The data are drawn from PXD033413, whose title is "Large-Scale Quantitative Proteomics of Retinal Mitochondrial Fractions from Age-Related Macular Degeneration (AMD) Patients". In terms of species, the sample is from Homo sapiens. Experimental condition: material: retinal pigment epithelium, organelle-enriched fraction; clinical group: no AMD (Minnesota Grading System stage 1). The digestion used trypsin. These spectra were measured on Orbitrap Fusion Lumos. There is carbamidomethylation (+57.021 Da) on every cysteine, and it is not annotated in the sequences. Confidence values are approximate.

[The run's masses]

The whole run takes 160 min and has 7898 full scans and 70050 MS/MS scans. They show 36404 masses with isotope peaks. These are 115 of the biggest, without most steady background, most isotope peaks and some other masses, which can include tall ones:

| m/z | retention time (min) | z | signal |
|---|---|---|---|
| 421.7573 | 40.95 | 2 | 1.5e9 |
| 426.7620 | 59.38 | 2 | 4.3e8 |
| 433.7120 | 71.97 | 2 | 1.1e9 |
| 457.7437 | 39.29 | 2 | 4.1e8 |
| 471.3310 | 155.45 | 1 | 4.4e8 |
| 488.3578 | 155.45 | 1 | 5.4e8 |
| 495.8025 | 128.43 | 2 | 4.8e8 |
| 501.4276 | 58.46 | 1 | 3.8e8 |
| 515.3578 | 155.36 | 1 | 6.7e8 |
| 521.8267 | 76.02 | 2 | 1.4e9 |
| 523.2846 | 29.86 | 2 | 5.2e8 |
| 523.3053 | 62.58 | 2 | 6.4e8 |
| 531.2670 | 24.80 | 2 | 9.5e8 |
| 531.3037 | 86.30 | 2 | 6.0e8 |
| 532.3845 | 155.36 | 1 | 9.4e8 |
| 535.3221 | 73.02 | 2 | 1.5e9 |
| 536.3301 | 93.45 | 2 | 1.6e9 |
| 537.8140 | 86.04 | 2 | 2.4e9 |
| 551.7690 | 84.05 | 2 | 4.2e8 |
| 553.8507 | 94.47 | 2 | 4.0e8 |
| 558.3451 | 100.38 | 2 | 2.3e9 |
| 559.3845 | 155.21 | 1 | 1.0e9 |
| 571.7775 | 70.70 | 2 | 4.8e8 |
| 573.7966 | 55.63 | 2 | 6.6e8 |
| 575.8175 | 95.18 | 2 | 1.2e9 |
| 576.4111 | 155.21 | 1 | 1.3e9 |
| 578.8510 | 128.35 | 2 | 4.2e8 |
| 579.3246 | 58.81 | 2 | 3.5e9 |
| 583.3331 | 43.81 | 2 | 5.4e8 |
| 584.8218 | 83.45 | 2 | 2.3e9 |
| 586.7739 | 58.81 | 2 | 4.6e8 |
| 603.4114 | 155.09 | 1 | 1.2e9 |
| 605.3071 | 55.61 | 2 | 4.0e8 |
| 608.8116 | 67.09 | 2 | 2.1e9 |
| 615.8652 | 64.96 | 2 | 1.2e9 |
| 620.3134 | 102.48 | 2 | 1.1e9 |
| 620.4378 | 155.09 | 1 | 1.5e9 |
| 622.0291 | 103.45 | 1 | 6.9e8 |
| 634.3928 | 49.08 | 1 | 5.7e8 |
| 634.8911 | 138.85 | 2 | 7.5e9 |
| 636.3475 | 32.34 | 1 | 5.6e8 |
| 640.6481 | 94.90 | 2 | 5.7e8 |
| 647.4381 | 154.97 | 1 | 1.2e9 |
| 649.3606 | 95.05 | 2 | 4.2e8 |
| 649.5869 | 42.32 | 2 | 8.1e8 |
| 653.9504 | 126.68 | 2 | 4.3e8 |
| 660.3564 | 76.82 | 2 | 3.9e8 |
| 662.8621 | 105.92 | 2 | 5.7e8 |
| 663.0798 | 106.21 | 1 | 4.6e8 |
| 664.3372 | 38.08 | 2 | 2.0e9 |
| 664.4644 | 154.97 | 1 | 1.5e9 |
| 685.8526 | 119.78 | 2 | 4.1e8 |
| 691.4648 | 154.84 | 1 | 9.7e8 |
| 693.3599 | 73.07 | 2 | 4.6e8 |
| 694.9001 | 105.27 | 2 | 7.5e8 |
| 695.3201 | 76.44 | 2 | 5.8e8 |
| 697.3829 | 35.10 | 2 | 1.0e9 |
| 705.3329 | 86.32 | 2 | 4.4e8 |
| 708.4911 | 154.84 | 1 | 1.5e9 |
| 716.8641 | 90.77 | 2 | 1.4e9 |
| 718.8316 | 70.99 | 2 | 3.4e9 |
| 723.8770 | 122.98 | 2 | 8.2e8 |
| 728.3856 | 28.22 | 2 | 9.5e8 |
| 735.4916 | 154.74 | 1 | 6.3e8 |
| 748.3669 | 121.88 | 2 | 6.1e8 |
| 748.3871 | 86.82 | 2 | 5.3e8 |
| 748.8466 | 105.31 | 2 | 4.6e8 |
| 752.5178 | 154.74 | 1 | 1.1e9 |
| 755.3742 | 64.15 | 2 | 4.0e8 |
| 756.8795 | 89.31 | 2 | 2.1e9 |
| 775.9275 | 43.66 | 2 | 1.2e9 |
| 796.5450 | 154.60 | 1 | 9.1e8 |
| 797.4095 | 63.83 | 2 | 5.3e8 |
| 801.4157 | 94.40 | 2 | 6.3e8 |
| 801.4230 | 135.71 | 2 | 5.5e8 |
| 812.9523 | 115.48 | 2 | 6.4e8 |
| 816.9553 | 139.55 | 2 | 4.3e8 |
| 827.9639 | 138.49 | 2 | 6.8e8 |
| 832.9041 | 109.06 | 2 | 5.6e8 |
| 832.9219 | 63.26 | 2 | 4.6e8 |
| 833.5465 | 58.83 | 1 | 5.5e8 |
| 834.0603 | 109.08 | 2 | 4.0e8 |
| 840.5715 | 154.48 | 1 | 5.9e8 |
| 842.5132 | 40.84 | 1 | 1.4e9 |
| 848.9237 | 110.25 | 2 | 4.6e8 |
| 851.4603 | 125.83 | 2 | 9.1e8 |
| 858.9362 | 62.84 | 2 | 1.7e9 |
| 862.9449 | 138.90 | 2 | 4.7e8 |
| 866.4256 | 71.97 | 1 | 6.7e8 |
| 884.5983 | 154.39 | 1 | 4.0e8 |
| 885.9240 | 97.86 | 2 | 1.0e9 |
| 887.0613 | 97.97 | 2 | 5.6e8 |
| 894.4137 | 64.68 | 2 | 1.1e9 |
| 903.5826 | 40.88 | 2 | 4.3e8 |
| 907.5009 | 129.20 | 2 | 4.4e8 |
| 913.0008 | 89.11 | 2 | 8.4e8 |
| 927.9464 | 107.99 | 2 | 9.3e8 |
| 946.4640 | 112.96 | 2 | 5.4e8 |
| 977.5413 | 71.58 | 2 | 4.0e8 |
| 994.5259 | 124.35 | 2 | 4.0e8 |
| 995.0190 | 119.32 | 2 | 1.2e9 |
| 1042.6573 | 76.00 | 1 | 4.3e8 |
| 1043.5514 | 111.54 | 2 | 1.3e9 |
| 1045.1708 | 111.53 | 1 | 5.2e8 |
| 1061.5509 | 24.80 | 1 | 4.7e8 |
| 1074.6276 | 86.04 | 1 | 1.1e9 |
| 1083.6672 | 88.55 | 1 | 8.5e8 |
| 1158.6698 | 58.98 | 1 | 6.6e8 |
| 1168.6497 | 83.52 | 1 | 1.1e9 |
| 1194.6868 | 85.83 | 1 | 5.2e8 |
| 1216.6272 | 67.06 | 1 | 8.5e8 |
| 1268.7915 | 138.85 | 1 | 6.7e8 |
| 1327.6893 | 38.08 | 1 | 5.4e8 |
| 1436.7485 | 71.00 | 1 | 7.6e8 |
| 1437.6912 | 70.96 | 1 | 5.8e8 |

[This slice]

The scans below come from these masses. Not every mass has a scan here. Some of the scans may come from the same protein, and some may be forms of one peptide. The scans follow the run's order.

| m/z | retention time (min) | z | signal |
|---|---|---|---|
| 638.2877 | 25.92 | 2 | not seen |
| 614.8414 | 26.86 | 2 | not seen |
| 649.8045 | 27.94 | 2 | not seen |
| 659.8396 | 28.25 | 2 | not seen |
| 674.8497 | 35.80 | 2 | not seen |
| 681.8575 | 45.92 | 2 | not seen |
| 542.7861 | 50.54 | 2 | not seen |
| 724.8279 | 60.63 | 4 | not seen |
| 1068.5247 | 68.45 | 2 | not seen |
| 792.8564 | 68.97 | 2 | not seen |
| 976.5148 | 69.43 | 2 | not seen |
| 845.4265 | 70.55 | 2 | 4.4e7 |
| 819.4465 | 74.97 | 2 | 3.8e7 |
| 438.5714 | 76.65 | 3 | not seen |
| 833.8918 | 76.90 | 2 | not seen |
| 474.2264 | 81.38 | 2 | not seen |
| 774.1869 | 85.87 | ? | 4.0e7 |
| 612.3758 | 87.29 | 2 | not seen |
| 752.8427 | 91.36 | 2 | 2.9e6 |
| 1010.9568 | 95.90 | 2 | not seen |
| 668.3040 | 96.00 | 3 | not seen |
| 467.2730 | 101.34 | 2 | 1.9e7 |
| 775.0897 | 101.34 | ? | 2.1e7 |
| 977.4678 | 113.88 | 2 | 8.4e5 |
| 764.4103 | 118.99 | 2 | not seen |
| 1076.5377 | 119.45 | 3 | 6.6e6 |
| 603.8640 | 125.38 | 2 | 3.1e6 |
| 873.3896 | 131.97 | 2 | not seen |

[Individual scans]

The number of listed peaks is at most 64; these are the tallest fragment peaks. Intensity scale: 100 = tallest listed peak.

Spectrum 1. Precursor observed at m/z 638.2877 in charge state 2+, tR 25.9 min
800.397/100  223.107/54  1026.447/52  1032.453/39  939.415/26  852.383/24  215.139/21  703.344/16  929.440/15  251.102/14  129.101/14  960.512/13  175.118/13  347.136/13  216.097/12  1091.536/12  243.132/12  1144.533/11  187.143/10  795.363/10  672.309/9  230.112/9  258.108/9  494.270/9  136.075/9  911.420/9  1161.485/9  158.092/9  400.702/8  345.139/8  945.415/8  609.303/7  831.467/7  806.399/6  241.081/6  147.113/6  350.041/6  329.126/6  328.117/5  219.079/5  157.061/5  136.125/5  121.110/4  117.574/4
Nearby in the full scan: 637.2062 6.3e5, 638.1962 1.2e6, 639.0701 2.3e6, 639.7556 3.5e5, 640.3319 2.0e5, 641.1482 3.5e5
Sequence: MSQEPPQEMAK [0.99]
Assignments:
- y7, 800.397
- y6, 703.344
- y8, 929.440
- y1-H2O, 129.101
- b3, 347.136
- y10, 1144.533
- y7²⁺, 400.702
- internal SQE, 345.139
- y1, 147.113
- b3-H2O, 329.126
- b2, 219.079

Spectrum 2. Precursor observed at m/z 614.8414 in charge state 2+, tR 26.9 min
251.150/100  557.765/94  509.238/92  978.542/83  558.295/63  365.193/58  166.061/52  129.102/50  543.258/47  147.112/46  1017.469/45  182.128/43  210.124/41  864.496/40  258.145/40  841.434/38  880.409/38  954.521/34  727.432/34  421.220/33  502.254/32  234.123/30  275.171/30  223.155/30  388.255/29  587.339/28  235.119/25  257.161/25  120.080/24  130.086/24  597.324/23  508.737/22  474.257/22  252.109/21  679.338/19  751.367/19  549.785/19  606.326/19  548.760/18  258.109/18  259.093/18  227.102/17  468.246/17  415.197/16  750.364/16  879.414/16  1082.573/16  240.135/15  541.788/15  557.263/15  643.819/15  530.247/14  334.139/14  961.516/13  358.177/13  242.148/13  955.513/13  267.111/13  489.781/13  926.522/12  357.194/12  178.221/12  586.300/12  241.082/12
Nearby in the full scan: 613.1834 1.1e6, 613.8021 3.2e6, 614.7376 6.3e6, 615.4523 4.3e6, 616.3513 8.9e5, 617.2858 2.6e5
Sequence: IHNHLPEIQK [0.99]
Assignments:
- b2, 251.150
- y8, 978.542
- y9²⁺, 558.295
- b3, 365.193
- y1-H2O, 129.102
- y1, 147.112
- y7, 864.496
- y2-NH3, 258.145
- b7, 841.434
- b8, 954.521
- y6, 727.432
- b7²⁺, 421.220
- b4, 502.254
- y2, 275.171
- a2, 223.155
- y3, 388.255
- y2-H2O, 257.161
- y1-NH3, 130.086
- b5-H2O, 597.324
- a4, 474.257
- internal HN, 252.109
- y9-NH3²⁺, 549.785
- parent-NH3²⁺, 606.326
- internal PE, 227.102
- internal PEIQ, 468.246
- b9, 1082.573
- b9²⁺, 541.788
- y8-NH3, 961.516
- internal IQ, 242.148
- y8²⁺, 489.781
- a8, 926.522

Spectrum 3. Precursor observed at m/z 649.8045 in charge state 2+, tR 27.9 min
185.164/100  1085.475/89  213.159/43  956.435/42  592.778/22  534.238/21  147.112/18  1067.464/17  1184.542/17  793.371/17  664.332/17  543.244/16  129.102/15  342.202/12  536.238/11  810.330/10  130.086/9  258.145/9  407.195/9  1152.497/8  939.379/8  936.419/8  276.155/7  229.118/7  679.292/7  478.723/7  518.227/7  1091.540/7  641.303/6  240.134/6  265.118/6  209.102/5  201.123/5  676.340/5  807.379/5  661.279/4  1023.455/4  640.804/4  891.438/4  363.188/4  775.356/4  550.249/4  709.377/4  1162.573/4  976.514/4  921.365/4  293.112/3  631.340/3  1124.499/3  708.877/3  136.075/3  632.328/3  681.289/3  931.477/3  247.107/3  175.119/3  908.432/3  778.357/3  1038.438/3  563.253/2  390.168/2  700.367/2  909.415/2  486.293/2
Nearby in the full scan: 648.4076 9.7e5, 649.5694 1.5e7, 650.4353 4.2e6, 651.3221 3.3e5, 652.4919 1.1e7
Sequence: RNYELMESEK [0.90]
Assignments:
- y1, 147.112
- y1-H2O, 129.102
- y1-NH3, 130.086
- y2-H2O, 258.145
- b9, 1152.497
- b7, 936.419
- y2, 276.155
- parent-H2O²⁺+i, 641.303
- b5, 676.340
- b6, 807.379
- b8, 1023.455
- parent-H2O²⁺, 640.804
- y3, 363.188
- y9-H2O, 1124.499
- immonium Y, 136.075
- a7, 908.432
- b4, 563.253
Another precursor seems to contribute: IVEYEKEMEK, 2+, precursor 649.32. Ions: b2 213.159, b3 342.202, y3 407.195, y4 536.238, y5 664.332, y6 793.371, b7 891.438, y7 956.435, y8 1085.475, y9 1184.542

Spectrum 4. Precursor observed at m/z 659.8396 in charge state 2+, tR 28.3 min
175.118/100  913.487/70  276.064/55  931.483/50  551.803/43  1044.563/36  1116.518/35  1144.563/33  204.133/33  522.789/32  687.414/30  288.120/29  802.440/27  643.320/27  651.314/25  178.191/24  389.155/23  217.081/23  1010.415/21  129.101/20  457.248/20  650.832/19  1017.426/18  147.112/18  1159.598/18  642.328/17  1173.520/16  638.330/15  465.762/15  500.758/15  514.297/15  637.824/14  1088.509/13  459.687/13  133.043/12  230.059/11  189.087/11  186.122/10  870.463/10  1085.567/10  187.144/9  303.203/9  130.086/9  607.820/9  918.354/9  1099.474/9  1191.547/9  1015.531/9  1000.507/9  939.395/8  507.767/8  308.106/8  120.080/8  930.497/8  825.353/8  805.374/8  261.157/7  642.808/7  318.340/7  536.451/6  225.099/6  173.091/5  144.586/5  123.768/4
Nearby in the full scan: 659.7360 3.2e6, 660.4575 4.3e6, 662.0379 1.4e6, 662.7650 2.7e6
Sequence: SEATPYRPLER [0.99]
Assignments:
- y1, 175.118
- y7-NH3, 913.487
- y9²⁺, 551.803
- b10, 1144.563
- b3, 288.120
- b2, 217.081
- y7-NH3²⁺, 457.248
- parent-H2O²⁺, 650.832
- y7²⁺, 465.762
- y4, 514.297
- a2, 189.087
- y9-NH3, 1085.567
- b9, 1015.531
- y8-NH3²⁺, 507.767
- b7, 805.374

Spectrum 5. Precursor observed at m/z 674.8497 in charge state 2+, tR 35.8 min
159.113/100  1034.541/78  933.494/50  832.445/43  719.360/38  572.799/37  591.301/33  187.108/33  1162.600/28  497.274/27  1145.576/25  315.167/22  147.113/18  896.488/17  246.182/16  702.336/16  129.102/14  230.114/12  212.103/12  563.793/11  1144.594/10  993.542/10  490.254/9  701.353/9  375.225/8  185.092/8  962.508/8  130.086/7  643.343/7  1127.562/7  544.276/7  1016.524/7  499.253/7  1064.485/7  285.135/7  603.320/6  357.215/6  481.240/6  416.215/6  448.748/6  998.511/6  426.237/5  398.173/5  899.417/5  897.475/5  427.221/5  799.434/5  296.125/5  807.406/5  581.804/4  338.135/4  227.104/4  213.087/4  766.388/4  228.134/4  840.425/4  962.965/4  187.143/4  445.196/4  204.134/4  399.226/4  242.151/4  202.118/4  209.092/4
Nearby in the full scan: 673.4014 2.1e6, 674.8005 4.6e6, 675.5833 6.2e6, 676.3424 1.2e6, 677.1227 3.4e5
Sequence: SVQTTLQTDEVK [0.99]
Assignments:
- a2, 159.113
- y9, 1034.541
- y8, 933.494
- y7, 832.445
- y6, 719.360
- y10-H2O²⁺, 572.799
- y5, 591.301
- b2, 187.108
- y10, 1162.600
- y10-NH3, 1145.576
- b3, 315.167
- y1, 147.113
- y2, 246.182
- y6-NH3, 702.336
- y1-H2O, 129.102
- internal QT, 230.114
- internal QT-H2O, 212.103
- y10-H2O, 1144.594
- y4, 490.254
- y6-H2O, 701.353
- y3, 375.225
- y1-NH3, 130.086
- y9-H2O, 1016.524
- b5-H2O, 499.253
- y3-H2O, 357.215
- b4, 416.215
- y10²⁺, 581.804
- internal VQ, 228.134
- internal TDEV, 445.196
- internal LQ, 242.151
- internal QT-CO, 202.118

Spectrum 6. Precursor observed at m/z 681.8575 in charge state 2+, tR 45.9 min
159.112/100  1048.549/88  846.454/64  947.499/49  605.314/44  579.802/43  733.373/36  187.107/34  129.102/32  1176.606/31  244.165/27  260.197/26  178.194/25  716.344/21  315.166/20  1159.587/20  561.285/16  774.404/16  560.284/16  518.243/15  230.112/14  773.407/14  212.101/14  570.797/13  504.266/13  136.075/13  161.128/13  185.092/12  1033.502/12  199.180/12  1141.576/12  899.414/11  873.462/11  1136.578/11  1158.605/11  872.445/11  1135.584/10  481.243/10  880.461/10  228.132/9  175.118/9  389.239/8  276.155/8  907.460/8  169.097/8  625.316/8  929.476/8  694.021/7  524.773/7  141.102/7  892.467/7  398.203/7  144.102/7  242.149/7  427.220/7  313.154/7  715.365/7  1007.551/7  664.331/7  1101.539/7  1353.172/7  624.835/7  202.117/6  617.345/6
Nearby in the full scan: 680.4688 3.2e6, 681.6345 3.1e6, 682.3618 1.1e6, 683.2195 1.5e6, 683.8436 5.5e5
Sequence: no peptide assigned

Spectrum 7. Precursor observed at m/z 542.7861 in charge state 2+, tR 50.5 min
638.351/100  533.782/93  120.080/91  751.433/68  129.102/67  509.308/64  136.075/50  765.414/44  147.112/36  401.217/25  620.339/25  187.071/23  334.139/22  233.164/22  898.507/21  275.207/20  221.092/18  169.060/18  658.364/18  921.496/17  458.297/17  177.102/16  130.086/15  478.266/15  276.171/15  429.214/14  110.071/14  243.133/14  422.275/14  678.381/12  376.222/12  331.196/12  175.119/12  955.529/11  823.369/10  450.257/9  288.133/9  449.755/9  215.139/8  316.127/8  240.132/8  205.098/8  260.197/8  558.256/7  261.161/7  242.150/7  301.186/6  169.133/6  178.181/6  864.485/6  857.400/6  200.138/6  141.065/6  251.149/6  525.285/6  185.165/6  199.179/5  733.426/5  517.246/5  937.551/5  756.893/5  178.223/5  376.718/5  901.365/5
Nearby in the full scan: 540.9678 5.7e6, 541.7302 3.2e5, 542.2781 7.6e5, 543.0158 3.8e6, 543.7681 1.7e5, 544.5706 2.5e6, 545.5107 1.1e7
Sequence: EGFLESFKK [0.99]
Assignments:
- y5, 638.351
- parent-H2O²⁺, 533.782
- immonium F, 120.080
- y6, 751.433
- y1-H2O, 129.102
- y4, 509.308
- y1, 147.112
- y5-H2O, 620.339
- b2, 187.071
- b3, 334.139
- internal FL-CO, 233.164
- y7, 898.507
- y2, 275.207
- b2-H2O, 169.060
- internal GF-CO, 177.102
- y1-NH3, 130.086
- y8²⁺, 478.266
- internal FK, 276.171
- b4-H2O, 429.214
- internal LE, 243.133
- y3, 422.275
- y6²⁺, 376.222
- y8, 955.529
- y7²⁺+i, 450.257
- y7²⁺, 449.755
- internal LE-CO, 215.139
- b3-H2O, 316.127
- internal GF, 205.098
- b5-H2O, 558.256
- internal FL, 261.161
- y6-H2O, 733.426

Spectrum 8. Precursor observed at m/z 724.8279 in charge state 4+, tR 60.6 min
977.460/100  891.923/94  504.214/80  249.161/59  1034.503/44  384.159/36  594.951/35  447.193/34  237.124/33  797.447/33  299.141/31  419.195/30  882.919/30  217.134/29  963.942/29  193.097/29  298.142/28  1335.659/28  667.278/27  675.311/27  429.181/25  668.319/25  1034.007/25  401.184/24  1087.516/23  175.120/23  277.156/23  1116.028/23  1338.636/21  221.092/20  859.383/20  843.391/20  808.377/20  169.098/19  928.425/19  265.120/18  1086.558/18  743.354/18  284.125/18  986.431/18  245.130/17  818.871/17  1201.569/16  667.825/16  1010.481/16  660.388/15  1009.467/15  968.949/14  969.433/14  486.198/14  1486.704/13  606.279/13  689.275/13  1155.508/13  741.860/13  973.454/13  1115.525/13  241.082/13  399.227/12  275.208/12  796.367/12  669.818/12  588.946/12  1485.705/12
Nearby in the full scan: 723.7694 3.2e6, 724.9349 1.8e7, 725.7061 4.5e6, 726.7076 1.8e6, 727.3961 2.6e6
Sequence: [-17.0265]-QATYGYYLGNPAEFHDSSDHHTFKK [0.99]
Assignments:
- y17²⁺, 977.460
- y15²⁺, 891.923
- b5, 504.214
- internal YL-CO, 249.161
- y18²⁺+i, 1034.503
- internal YGY, 384.159
- y15³⁺, 594.951
- b4, 447.193
- internal TY-CO, 237.124
- y6, 797.447
- a4, 419.195
- y15-H2O²⁺, 882.919
- internal YG-CO, 193.097
- internal PAE, 298.142
- b6, 667.278
- b4-H2O, 429.181
- y18²⁺, 1034.007
- internal YL, 277.156
- y19²⁺+i, 1116.028
- y11, 1338.636
- internal YG, 221.092
- y14²⁺, 843.391
- internal PA, 169.098
- internal TY, 265.120
- y9, 1086.558
- y12²⁺, 743.354
- b3, 284.125
- y10, 1201.569
- y5, 660.388
- y17-NH3²⁺, 968.949
- b5-H2O, 486.198
- y12+i, 1486.704
- y19²⁺, 1115.525
- y6²⁺, 399.227
- y2, 275.208
- y11²⁺, 669.818
- y12, 1485.705

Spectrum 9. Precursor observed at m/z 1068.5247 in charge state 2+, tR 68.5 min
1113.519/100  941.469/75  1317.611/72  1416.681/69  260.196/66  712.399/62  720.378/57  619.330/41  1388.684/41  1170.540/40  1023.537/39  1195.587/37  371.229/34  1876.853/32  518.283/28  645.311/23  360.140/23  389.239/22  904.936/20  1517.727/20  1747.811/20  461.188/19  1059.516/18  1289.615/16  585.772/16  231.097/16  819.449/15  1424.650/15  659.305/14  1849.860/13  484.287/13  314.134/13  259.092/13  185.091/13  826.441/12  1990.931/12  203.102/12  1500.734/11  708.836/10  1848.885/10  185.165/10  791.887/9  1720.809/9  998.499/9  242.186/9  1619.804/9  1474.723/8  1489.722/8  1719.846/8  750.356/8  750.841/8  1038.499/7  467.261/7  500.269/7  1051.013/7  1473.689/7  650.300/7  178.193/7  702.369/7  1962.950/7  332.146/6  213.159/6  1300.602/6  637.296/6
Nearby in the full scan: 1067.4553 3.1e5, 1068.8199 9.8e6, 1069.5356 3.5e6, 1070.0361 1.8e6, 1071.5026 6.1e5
Sequence: IVDRIDNDGDGFVTTEELK [0.99]
Assignments:
- b10, 1113.519
- b8, 941.469
- b12, 1317.611
- b13, 1416.681
- y2, 260.196
- b6, 712.399
- y6, 720.378
- y5, 619.330
- a13, 1388.684
- b11, 1170.540
- y9, 1023.537
- y11, 1195.587
- y3-H2O, 371.229
- b17, 1876.853
- y4, 518.283
- internal TEE, 360.140
- y3, 389.239
- y16²⁺, 904.936
- b14, 1517.727
- b16, 1747.811
- internal TTEE, 461.188
- parent-H2O²⁺, 1059.516
- a12, 1289.615
- b11²⁺, 585.772
- internal TE, 231.097
- y7, 819.449
- y13, 1424.650
- b12²⁺, 659.305
- b4, 484.287
- internal TTE-H2O, 314.134
- internal EE, 259.092
- internal TT-H2O, 185.091
- b7, 826.441
- internal TT, 203.102
- b13²⁺, 708.836
- a2, 185.165
- b9, 998.499
- y2-H2O, 242.186
- a14, 1489.722
- b14-H2O²⁺, 750.356
- b4-NH3, 467.261
- y4-H2O, 500.269
- b12-H2O²⁺, 650.300
- y6-H2O, 702.369
- internal TTE, 332.146
- b2, 213.159

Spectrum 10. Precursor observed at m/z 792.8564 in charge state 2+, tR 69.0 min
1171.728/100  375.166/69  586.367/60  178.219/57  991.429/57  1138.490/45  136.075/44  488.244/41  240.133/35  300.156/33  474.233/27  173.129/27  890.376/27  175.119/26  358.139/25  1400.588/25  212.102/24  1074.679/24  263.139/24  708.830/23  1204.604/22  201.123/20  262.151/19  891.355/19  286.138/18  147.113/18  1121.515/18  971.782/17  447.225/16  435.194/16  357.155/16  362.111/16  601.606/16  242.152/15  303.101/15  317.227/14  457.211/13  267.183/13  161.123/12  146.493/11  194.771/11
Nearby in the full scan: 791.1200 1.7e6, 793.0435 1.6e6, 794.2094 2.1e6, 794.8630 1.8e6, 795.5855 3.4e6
Sequence: LADFFTNCQPESR [0.99]
Assignments:
- y8, 991.429
- y9, 1138.490
- y4, 488.244
- b3, 300.156
- y7, 890.376
- y1, 175.119
- y11, 1400.588
- y2, 262.151
- b4, 447.225

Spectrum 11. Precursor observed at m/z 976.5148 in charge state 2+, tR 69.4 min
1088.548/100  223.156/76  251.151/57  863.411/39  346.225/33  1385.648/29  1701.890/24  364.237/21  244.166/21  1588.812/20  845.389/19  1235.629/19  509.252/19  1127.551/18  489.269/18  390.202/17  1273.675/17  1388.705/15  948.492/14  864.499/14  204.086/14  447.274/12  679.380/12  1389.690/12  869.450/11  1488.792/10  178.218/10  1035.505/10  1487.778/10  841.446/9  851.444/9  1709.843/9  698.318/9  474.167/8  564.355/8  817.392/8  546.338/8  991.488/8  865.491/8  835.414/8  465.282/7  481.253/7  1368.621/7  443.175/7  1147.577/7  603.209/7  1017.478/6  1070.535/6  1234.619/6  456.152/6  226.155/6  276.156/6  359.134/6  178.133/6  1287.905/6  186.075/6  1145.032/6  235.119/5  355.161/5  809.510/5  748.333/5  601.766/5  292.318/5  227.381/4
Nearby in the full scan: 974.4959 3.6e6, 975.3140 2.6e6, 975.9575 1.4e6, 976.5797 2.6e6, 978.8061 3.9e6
Sequence: HIITVDGKPPTWSEFPK [0.99]
Assignments:
- y9, 1088.548
- a2, 223.156
- b2, 251.151
- b3-H2O, 346.225
- y15, 1701.890
- b3, 364.237
- y2, 244.166
- y14, 1588.812
- y11, 1273.675
- y12, 1388.705
- b8, 864.499
- b4-H2O, 447.274
- b6, 679.380
- y13+i, 1488.792
- y13, 1487.778
- y15²⁺, 851.444
- internal PPTWSE, 698.318
- b5, 564.355
- b5-H2O, 546.338
- y8, 991.488
- b4, 465.282
- y9-H2O, 1070.535
- y2-H2O, 226.155
- internal PTWSEF, 748.333

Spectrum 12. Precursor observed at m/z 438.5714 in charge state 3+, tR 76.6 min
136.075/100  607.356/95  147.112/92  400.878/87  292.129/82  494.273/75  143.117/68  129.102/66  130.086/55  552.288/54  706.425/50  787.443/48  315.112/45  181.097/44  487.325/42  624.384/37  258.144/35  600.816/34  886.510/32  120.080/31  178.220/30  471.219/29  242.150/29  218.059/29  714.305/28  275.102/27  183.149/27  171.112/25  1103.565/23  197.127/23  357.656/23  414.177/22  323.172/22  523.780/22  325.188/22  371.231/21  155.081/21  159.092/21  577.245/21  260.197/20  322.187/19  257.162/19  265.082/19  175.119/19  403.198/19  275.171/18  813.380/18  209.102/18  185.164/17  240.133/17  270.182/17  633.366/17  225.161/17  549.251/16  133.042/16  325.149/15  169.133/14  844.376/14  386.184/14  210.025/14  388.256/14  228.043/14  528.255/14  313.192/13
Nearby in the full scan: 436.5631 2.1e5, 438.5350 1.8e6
Sequence: LPGCVYHVQLK [0.99]
Assignments:
- immonium Y, 136.075
- y5-NH3, 607.356
- y1, 147.112
- y10³⁺, 400.878
- y1-H2O, 129.102
- y1-NH3, 130.086
- y9²⁺, 552.288
- y6, 787.443
- internal PGC, 315.112
- y4, 487.325
- y5, 624.384
- y10²⁺, 600.816
- y7, 886.510
- internal PGCVYH, 714.305
- a2, 183.149
- y9, 1103.565
- y8²⁺, 523.780
- y3-NH3, 371.231
- internal PGCVY, 577.245
- y2, 260.197
- immonium C(cam), 133.042
- y3, 388.256
- internal YHVQ, 528.255

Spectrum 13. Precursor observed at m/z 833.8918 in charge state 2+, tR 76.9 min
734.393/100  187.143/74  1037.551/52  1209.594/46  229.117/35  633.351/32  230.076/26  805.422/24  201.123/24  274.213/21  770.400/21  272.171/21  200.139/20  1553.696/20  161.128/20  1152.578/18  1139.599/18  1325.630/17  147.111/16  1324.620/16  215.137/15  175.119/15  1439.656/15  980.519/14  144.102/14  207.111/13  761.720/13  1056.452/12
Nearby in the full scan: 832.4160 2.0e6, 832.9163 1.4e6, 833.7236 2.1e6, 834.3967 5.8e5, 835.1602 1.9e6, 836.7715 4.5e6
Sequence: IDNDGDGFVTTEELK[+14.0157] [0.40] / IDNDGDGFVTTE[+14.0157]ELK [0.20] / IDNDGDGFVTTEE[+14.0157]LK [0.20]
Assignments for the first candidate:
- y6, 734.393
- y9, 1037.551
- y11, 1209.594
- b2, 229.117
- y5, 633.351
- internal DN, 230.076
- a2, 201.123
- y2, 274.213
- y14, 1553.696
- y1, 161.128
- y10, 1152.578
- y12+i, 1325.630
- y12, 1324.620
- y8, 980.519
- y1-NH3, 144.102

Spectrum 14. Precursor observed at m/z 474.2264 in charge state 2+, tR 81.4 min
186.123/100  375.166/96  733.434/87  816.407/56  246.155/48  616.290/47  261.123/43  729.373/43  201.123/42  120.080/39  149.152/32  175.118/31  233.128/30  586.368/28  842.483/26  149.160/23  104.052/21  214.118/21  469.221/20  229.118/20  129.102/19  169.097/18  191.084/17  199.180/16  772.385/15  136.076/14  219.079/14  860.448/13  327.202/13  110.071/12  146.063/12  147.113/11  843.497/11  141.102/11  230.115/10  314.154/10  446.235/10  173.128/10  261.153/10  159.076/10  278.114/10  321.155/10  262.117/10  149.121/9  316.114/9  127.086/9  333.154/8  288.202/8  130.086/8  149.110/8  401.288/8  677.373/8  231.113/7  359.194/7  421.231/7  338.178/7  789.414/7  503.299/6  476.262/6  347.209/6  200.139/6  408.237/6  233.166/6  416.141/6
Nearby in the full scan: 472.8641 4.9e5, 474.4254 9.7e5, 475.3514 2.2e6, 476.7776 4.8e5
Sequence: MSLFMYR [0.99]
Assignments:
- y6, 816.407
- y4, 616.290
- y5, 729.373
- immonium F, 120.080
- y1, 175.118
- immonium M, 104.052
- y3, 469.221
- a2, 191.084
- immonium Y, 136.076
- b2, 219.079
- b3-H2O, 314.154
- y2-NH3, 321.155
- y2, 338.178

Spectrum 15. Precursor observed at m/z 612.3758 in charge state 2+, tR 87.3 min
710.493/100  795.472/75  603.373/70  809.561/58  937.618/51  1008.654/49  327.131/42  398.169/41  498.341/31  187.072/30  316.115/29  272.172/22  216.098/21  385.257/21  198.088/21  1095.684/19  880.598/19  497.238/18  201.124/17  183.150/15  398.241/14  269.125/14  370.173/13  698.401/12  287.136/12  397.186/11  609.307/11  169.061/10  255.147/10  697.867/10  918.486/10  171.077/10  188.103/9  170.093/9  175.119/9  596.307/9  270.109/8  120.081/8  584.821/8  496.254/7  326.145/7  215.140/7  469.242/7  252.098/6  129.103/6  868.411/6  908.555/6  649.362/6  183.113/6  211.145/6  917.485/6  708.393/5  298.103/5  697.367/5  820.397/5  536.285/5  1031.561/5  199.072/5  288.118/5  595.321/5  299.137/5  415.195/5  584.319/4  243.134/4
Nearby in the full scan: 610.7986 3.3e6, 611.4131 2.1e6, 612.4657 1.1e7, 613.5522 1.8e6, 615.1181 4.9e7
Sequence: QSAGAVVIILPR [0.99]
Assignments:
- y6, 710.493
- parent-H2O²⁺, 603.373
- y7, 809.561
- y9, 937.618
- y10, 1008.654
- b4-NH3, 327.131
- b5-NH3, 398.169
- y4, 498.341
- y2, 272.172
- b2, 216.098
- y3, 385.257
- b2-H2O, 198.088
- y11, 1095.684
- y8, 880.598
- b6-NH3, 497.238
- internal LP-CO, 183.150
- b3-H2O, 269.125
- b3, 287.136
- b5-H2O, 397.186
- y2-NH3, 255.147
- a2, 188.103
- y1, 175.119
- b7-NH3, 596.307
- b3-NH3, 270.109
- b6-H2O, 496.254
- b4-H2O, 326.145
- internal LP, 211.145
- b2-NH3, 199.072
- b7-H2O, 595.321
- b5, 415.195

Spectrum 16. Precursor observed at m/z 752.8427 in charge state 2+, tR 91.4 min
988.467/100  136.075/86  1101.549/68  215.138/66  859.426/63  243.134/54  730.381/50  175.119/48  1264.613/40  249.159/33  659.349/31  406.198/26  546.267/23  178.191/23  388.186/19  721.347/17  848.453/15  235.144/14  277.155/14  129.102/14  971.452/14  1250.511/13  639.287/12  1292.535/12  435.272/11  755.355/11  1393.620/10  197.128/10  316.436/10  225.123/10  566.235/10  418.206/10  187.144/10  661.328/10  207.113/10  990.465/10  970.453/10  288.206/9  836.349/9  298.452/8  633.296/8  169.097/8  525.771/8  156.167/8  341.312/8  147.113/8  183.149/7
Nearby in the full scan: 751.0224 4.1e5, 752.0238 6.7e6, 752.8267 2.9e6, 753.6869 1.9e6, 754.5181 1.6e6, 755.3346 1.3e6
Sequence: unassigned

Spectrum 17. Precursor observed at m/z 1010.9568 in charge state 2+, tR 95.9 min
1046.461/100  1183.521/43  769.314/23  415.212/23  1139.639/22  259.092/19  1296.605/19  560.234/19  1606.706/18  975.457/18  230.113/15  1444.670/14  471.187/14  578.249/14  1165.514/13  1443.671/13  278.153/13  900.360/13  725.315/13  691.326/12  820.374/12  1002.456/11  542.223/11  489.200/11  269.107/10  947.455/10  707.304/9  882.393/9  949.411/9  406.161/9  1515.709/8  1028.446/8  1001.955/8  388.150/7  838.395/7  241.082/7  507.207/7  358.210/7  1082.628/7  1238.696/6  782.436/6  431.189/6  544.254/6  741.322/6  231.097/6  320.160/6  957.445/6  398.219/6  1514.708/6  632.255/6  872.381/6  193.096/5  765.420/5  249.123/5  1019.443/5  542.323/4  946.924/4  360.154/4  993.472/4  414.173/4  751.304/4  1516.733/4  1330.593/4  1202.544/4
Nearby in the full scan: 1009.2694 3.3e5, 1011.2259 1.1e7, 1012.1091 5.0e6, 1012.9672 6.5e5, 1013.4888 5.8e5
Sequence: EEFTAFLHPEEFEHMK [0.99]
Assignments:
- y8, 1046.461
- y9, 1183.521
- internal PEEFEH, 769.314
- y3, 415.212
- b2, 259.092
- y10, 1296.605
- b5-H2O, 560.234
- b13, 1606.706
- b8, 975.457
- y11+i, 1444.670
- b5, 578.249
- y9-H2O, 1165.514
- y11, 1443.671
- y2, 278.153
- b6, 725.315
- y5, 691.326
- y6, 820.374
- parent-NH3²⁺, 1002.456
- b4-H2O, 489.200
- internal HM, 269.107
- a8, 947.455
- b6-H2O, 707.304
- y7, 949.411
- b3, 406.161
- y12+i, 1515.709
- y8-H2O, 1028.446
- parent-H2O²⁺, 1001.955
- b3-H2O, 388.150
- b7, 838.395
- b2-H2O, 241.082
- b4, 507.207
- y4, 544.254
- a2, 231.097
- internal FTA, 320.160
- b8-H2O, 957.445
- internal FLH, 398.219
- y12, 1514.708
- internal PEEFE, 632.255
- b14²⁺, 872.381
- internal FT, 249.123
- b11, 1330.593

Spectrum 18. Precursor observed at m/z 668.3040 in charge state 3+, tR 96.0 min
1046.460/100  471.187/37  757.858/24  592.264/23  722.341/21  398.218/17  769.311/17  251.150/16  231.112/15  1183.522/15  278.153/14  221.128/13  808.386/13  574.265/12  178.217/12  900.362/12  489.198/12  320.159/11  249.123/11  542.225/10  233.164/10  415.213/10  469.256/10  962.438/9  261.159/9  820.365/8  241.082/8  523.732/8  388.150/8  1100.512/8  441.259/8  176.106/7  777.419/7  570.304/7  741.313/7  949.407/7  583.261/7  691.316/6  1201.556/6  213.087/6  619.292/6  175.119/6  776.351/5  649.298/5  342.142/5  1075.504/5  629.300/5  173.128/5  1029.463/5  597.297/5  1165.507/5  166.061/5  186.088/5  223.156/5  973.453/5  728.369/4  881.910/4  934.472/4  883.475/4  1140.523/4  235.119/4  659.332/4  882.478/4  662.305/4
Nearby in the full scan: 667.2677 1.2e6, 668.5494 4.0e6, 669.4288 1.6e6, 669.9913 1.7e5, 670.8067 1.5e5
Against scan 17, the neutral mass is about 18.01 Da lighter. Shared peaks include that scan's y2, y3, y5, y6, y7 and y8. Moved by the same mass: scan 17's b2 to 241.082, b3 to 388.150, b4 to 489.198.
Sequence: [-18.0106]-EEFTAFLHPEEFEHMK [0.75]
Assignments:
- y8, 1046.460
- b4-H2O, 471.187
- y12²⁺, 757.858
- y11²⁺, 722.341
- internal FLH, 398.218
- internal PEEFEH, 769.311
- internal LH, 251.150
- internal FT-H2O, 231.112
- y2, 278.153
- internal FT-CO, 221.128
- y13²⁺, 808.386
- b4, 489.198
- internal FTA, 320.159
- internal FT, 249.123
- b5-H2O, 542.225
- internal FL-CO, 233.164
- y3, 415.213
- internal AFLH, 469.256
- internal FL, 261.159
- y6, 820.365
- b2, 241.082
- y8²⁺, 523.732
- b3, 388.150
- y7, 949.407
- b10-H2O²⁺, 583.261
- y5, 691.316
- a2, 213.087
- y9-H2O, 1165.507
- internal LH-CO, 223.156
- y14²⁺, 881.910
- internal HP, 235.119
- parent-H2O³⁺, 662.305

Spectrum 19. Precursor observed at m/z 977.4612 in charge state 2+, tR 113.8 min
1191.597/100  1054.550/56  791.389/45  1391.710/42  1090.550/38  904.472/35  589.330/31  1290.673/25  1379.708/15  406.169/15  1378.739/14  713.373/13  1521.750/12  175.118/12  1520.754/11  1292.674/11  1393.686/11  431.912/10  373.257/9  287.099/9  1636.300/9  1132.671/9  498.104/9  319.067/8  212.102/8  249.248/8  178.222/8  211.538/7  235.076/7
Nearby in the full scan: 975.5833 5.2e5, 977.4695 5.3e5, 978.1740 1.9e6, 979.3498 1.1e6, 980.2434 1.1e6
Sequence: GDNFETVTWLSDSEVVR [0.99]
Assignments:
- y10, 1191.597
- y7, 791.389
- y12, 1391.710
- y9, 1090.550
- y8, 904.472
- y5, 589.330
- y11, 1290.673
- y13+i, 1521.750
- y1, 175.118
- y13, 1520.754
- y3, 373.257
- b3, 287.099

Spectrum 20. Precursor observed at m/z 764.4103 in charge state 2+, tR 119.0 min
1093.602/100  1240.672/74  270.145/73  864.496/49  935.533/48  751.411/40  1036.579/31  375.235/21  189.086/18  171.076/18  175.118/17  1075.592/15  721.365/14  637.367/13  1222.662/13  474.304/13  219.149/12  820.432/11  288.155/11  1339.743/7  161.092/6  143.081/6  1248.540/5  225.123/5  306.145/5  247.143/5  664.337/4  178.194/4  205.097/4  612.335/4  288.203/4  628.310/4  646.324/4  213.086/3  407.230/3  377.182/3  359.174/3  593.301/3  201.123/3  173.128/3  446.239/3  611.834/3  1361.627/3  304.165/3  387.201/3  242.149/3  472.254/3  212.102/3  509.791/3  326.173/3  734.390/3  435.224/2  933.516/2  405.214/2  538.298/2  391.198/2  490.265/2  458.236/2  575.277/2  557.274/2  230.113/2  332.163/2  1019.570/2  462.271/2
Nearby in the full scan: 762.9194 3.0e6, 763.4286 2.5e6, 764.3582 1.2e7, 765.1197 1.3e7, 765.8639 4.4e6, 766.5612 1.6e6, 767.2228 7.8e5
Sequence: STVFGTALNYVSLR [0.99]
Assignments:
- y10, 1093.602
- y11, 1240.672
- b3-H2O, 270.145
- y7, 864.496
- y8, 935.533
- y6, 751.411
- y9, 1036.579
- y3, 375.235
- b2, 189.086
- b2-H2O, 171.076
- y1, 175.118
- y10-H2O, 1075.592
- y5, 637.367
- y11-H2O, 1222.662
- y4, 474.304
- internal VF-CO, 219.149
- b3, 288.155
- y12, 1339.743
- a2, 161.092
- internal FGT, 306.145
- internal VF, 247.143
- b7, 664.337
- internal FG, 205.097
- y11-H2O²⁺+i, 612.335
- y2, 288.203
- b7-H2O, 646.324
- a4, 407.230
- internal NYV, 377.182
- internal TV, 201.123
- internal TV-CO, 173.128
- y11-H2O²⁺, 611.834
- internal VFG, 304.165
- internal GTA-H2O, 212.102
- y9-H2O²⁺, 509.791
- y6-NH3, 734.390
- b4, 435.224
- internal TVFG, 405.214
- y10-H2O²⁺, 538.298
- internal LNY, 391.198
- internal LNYV, 490.265
- b6-H2O, 575.277
- internal GTA, 230.113

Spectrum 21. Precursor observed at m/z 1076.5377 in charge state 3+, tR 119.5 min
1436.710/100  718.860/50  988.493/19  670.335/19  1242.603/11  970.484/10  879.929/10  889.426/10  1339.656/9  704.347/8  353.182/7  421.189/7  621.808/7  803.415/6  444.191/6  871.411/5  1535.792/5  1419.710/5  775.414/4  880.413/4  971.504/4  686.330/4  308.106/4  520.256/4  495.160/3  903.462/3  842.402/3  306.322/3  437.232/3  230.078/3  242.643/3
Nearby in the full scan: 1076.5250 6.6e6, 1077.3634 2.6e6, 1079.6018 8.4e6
Sequence: not identified
Several fragments fit a peptide of similar m/z: VLSSSGSEAAVPSVCFLVPPPNQEAQEAVTR, 3+, precursor 1076.20. Ions: b10 889.426, b11 988.493, y11 1242.603, y12 1339.656, y13 1436.710

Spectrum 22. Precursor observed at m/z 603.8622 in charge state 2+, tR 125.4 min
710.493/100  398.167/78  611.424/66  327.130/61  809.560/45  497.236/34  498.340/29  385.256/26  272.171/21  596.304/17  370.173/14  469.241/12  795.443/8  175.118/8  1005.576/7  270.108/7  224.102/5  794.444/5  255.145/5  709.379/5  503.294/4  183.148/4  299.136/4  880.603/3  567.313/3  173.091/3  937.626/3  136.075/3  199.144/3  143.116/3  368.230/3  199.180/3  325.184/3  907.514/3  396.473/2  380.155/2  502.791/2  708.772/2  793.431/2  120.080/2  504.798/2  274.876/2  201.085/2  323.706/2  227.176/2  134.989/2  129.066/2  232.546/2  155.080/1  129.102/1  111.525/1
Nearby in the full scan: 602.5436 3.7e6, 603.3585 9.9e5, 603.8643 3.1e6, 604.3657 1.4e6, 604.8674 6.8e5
Relative to scan 15, this peptide measures about 17.03 Da lighter. Recurring here: scan 15's y1, y2, y3, y4, y6, y7, y8 and y9. Shifted by that mass: scan 15's b3 to 270.108, b5 to 398.167.
Sequence: [-17.0265]-QSAGAVVIILPR [0.99]
Assignments:
- y6, 710.493
- b5, 398.167
- y5, 611.424
- b4, 327.130
- y7, 809.560
- b6, 497.236
- y4, 498.340
- y3, 385.256
- y2, 272.171
- b7, 596.304
- a5, 370.173
- a6, 469.241
- y1, 175.118
- b3, 270.108
- y2-NH3, 255.145
- a4, 299.136
- y8, 880.603
- y9, 937.626
- internal VV, 199.144
- y3-NH3, 368.230
- internal II-CO, 199.180
- b5-H2O, 380.155
- internal II, 227.176
- internal AG, 129.066

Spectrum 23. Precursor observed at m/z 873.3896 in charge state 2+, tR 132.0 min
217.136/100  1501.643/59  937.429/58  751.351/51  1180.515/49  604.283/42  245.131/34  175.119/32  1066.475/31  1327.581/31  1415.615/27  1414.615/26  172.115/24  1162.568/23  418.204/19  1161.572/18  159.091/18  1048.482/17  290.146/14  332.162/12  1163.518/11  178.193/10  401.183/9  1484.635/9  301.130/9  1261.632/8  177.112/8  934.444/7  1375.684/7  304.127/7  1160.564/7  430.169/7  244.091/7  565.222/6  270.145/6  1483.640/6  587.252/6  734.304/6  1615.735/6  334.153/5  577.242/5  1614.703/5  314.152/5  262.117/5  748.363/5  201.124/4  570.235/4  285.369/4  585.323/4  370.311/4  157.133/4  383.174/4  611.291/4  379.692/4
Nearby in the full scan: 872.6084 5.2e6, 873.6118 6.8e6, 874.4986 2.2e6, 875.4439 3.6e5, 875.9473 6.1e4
Sequence: MLSSFNEWFWQDR [0.99]
Assignments:
- a2, 217.136
- y11, 1501.643
- y6, 937.429
- y5, 751.351
- y8, 1180.515
- y4, 604.283
- b2, 245.131
- y1, 175.119
- y7, 1066.475
- y9, 1327.581
- y10+i, 1415.615
- y10, 1414.615
- y3, 418.204
- immonium W, 159.091
- y2, 290.146
- b3, 332.162
- b4-H2O, 401.183
- y11-H2O+i, 1484.635
- internal NEW, 430.169
- internal NE, 244.091
- y11-H2O, 1483.640
- y4-NH3, 587.252
- internal WF, 334.153
- internal FNEW, 577.242
- b3-H2O, 314.152
- internal FN, 262.117
- internal LS, 201.124

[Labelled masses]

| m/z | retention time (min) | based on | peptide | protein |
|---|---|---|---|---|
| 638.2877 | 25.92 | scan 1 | MSQEPPQEMAK | PDGFRB |
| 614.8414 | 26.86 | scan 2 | IHNHLPEIQK | OXA1L |
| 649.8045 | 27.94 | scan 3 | RNYELMESEK | ERLIN2 |
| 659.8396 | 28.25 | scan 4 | SEATPYRPLER | TMEM179B |
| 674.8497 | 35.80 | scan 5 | SVQTTLQTDEVK | ERLIN2 (or a close relative) |
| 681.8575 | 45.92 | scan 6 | unlabelled | - |
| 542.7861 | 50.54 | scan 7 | EGFLESFKK | OXA1L |
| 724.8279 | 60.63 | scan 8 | [-17.0265]-QATYGYYLGNPAEFHDSSDHHTFKK | RCN1 |
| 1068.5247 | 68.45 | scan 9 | IVDRIDNDGDGFVTTEELK | RCN1 |
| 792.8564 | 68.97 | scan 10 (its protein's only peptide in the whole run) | LADFFTNCQPESR | GFRA1 (rests on one peptide) |
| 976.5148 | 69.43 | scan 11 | HIITVDGKPPTWSEFPK | ACSL3 |
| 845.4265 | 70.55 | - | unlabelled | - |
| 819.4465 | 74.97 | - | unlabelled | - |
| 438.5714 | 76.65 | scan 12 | LPGCVYHVQLK | NOMO2 (or a close relative) |
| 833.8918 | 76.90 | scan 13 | IDNDGDGFVTTEELK[+14.0157] (only a guess) | RCN1, if the peptide is right |
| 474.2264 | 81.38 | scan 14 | MSLFMYR | PDE6A |
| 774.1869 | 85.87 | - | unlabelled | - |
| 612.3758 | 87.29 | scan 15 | QSAGAVVIILPR | NCLN |
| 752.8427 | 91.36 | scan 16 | unlabelled | - |
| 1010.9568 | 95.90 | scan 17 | EEFTAFLHPEEFEHMK | RCN1 |
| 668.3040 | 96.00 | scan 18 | [-18.0106]-EEFTAFLHPEEFEHMK (uncertain) | RCN1, if the peptide is right |
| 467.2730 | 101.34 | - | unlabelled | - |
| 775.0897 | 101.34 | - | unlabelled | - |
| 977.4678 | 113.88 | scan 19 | GDNFETVTWLSDSEVVR | MBLAC2 |
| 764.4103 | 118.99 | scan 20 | STVFGTALNYVSLR | LSS |
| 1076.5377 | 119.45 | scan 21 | unlabelled | - |
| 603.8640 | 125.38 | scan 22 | [-17.0265]-QSAGAVVIILPR | NCLN |
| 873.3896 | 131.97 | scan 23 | MLSSFNEWFWQDR | CERS4 |

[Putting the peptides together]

- Scans 2 and 7: 2 peptides of Mitochondrial inner membrane protein OXA1L (OXA1L, Q15070). These scans cover residues 169-178 and 359-367 of its 435 residues.
- Scans 3 and 5: 2 peptides of Erlin-2 (ERLIN2, O94905). These scans cover residues 61-72 and 181-190 of its 339 residues. 1 of the peptides could also come from a close relative.
- Scans 8, 9 and 17: 3 peptides of Reticulocalbin-1 (RCN1, Q15293). These scans cover residues 87-105, 142-166 and 189-204 of its 331 residues. Scans 13 and 18 may belong here too.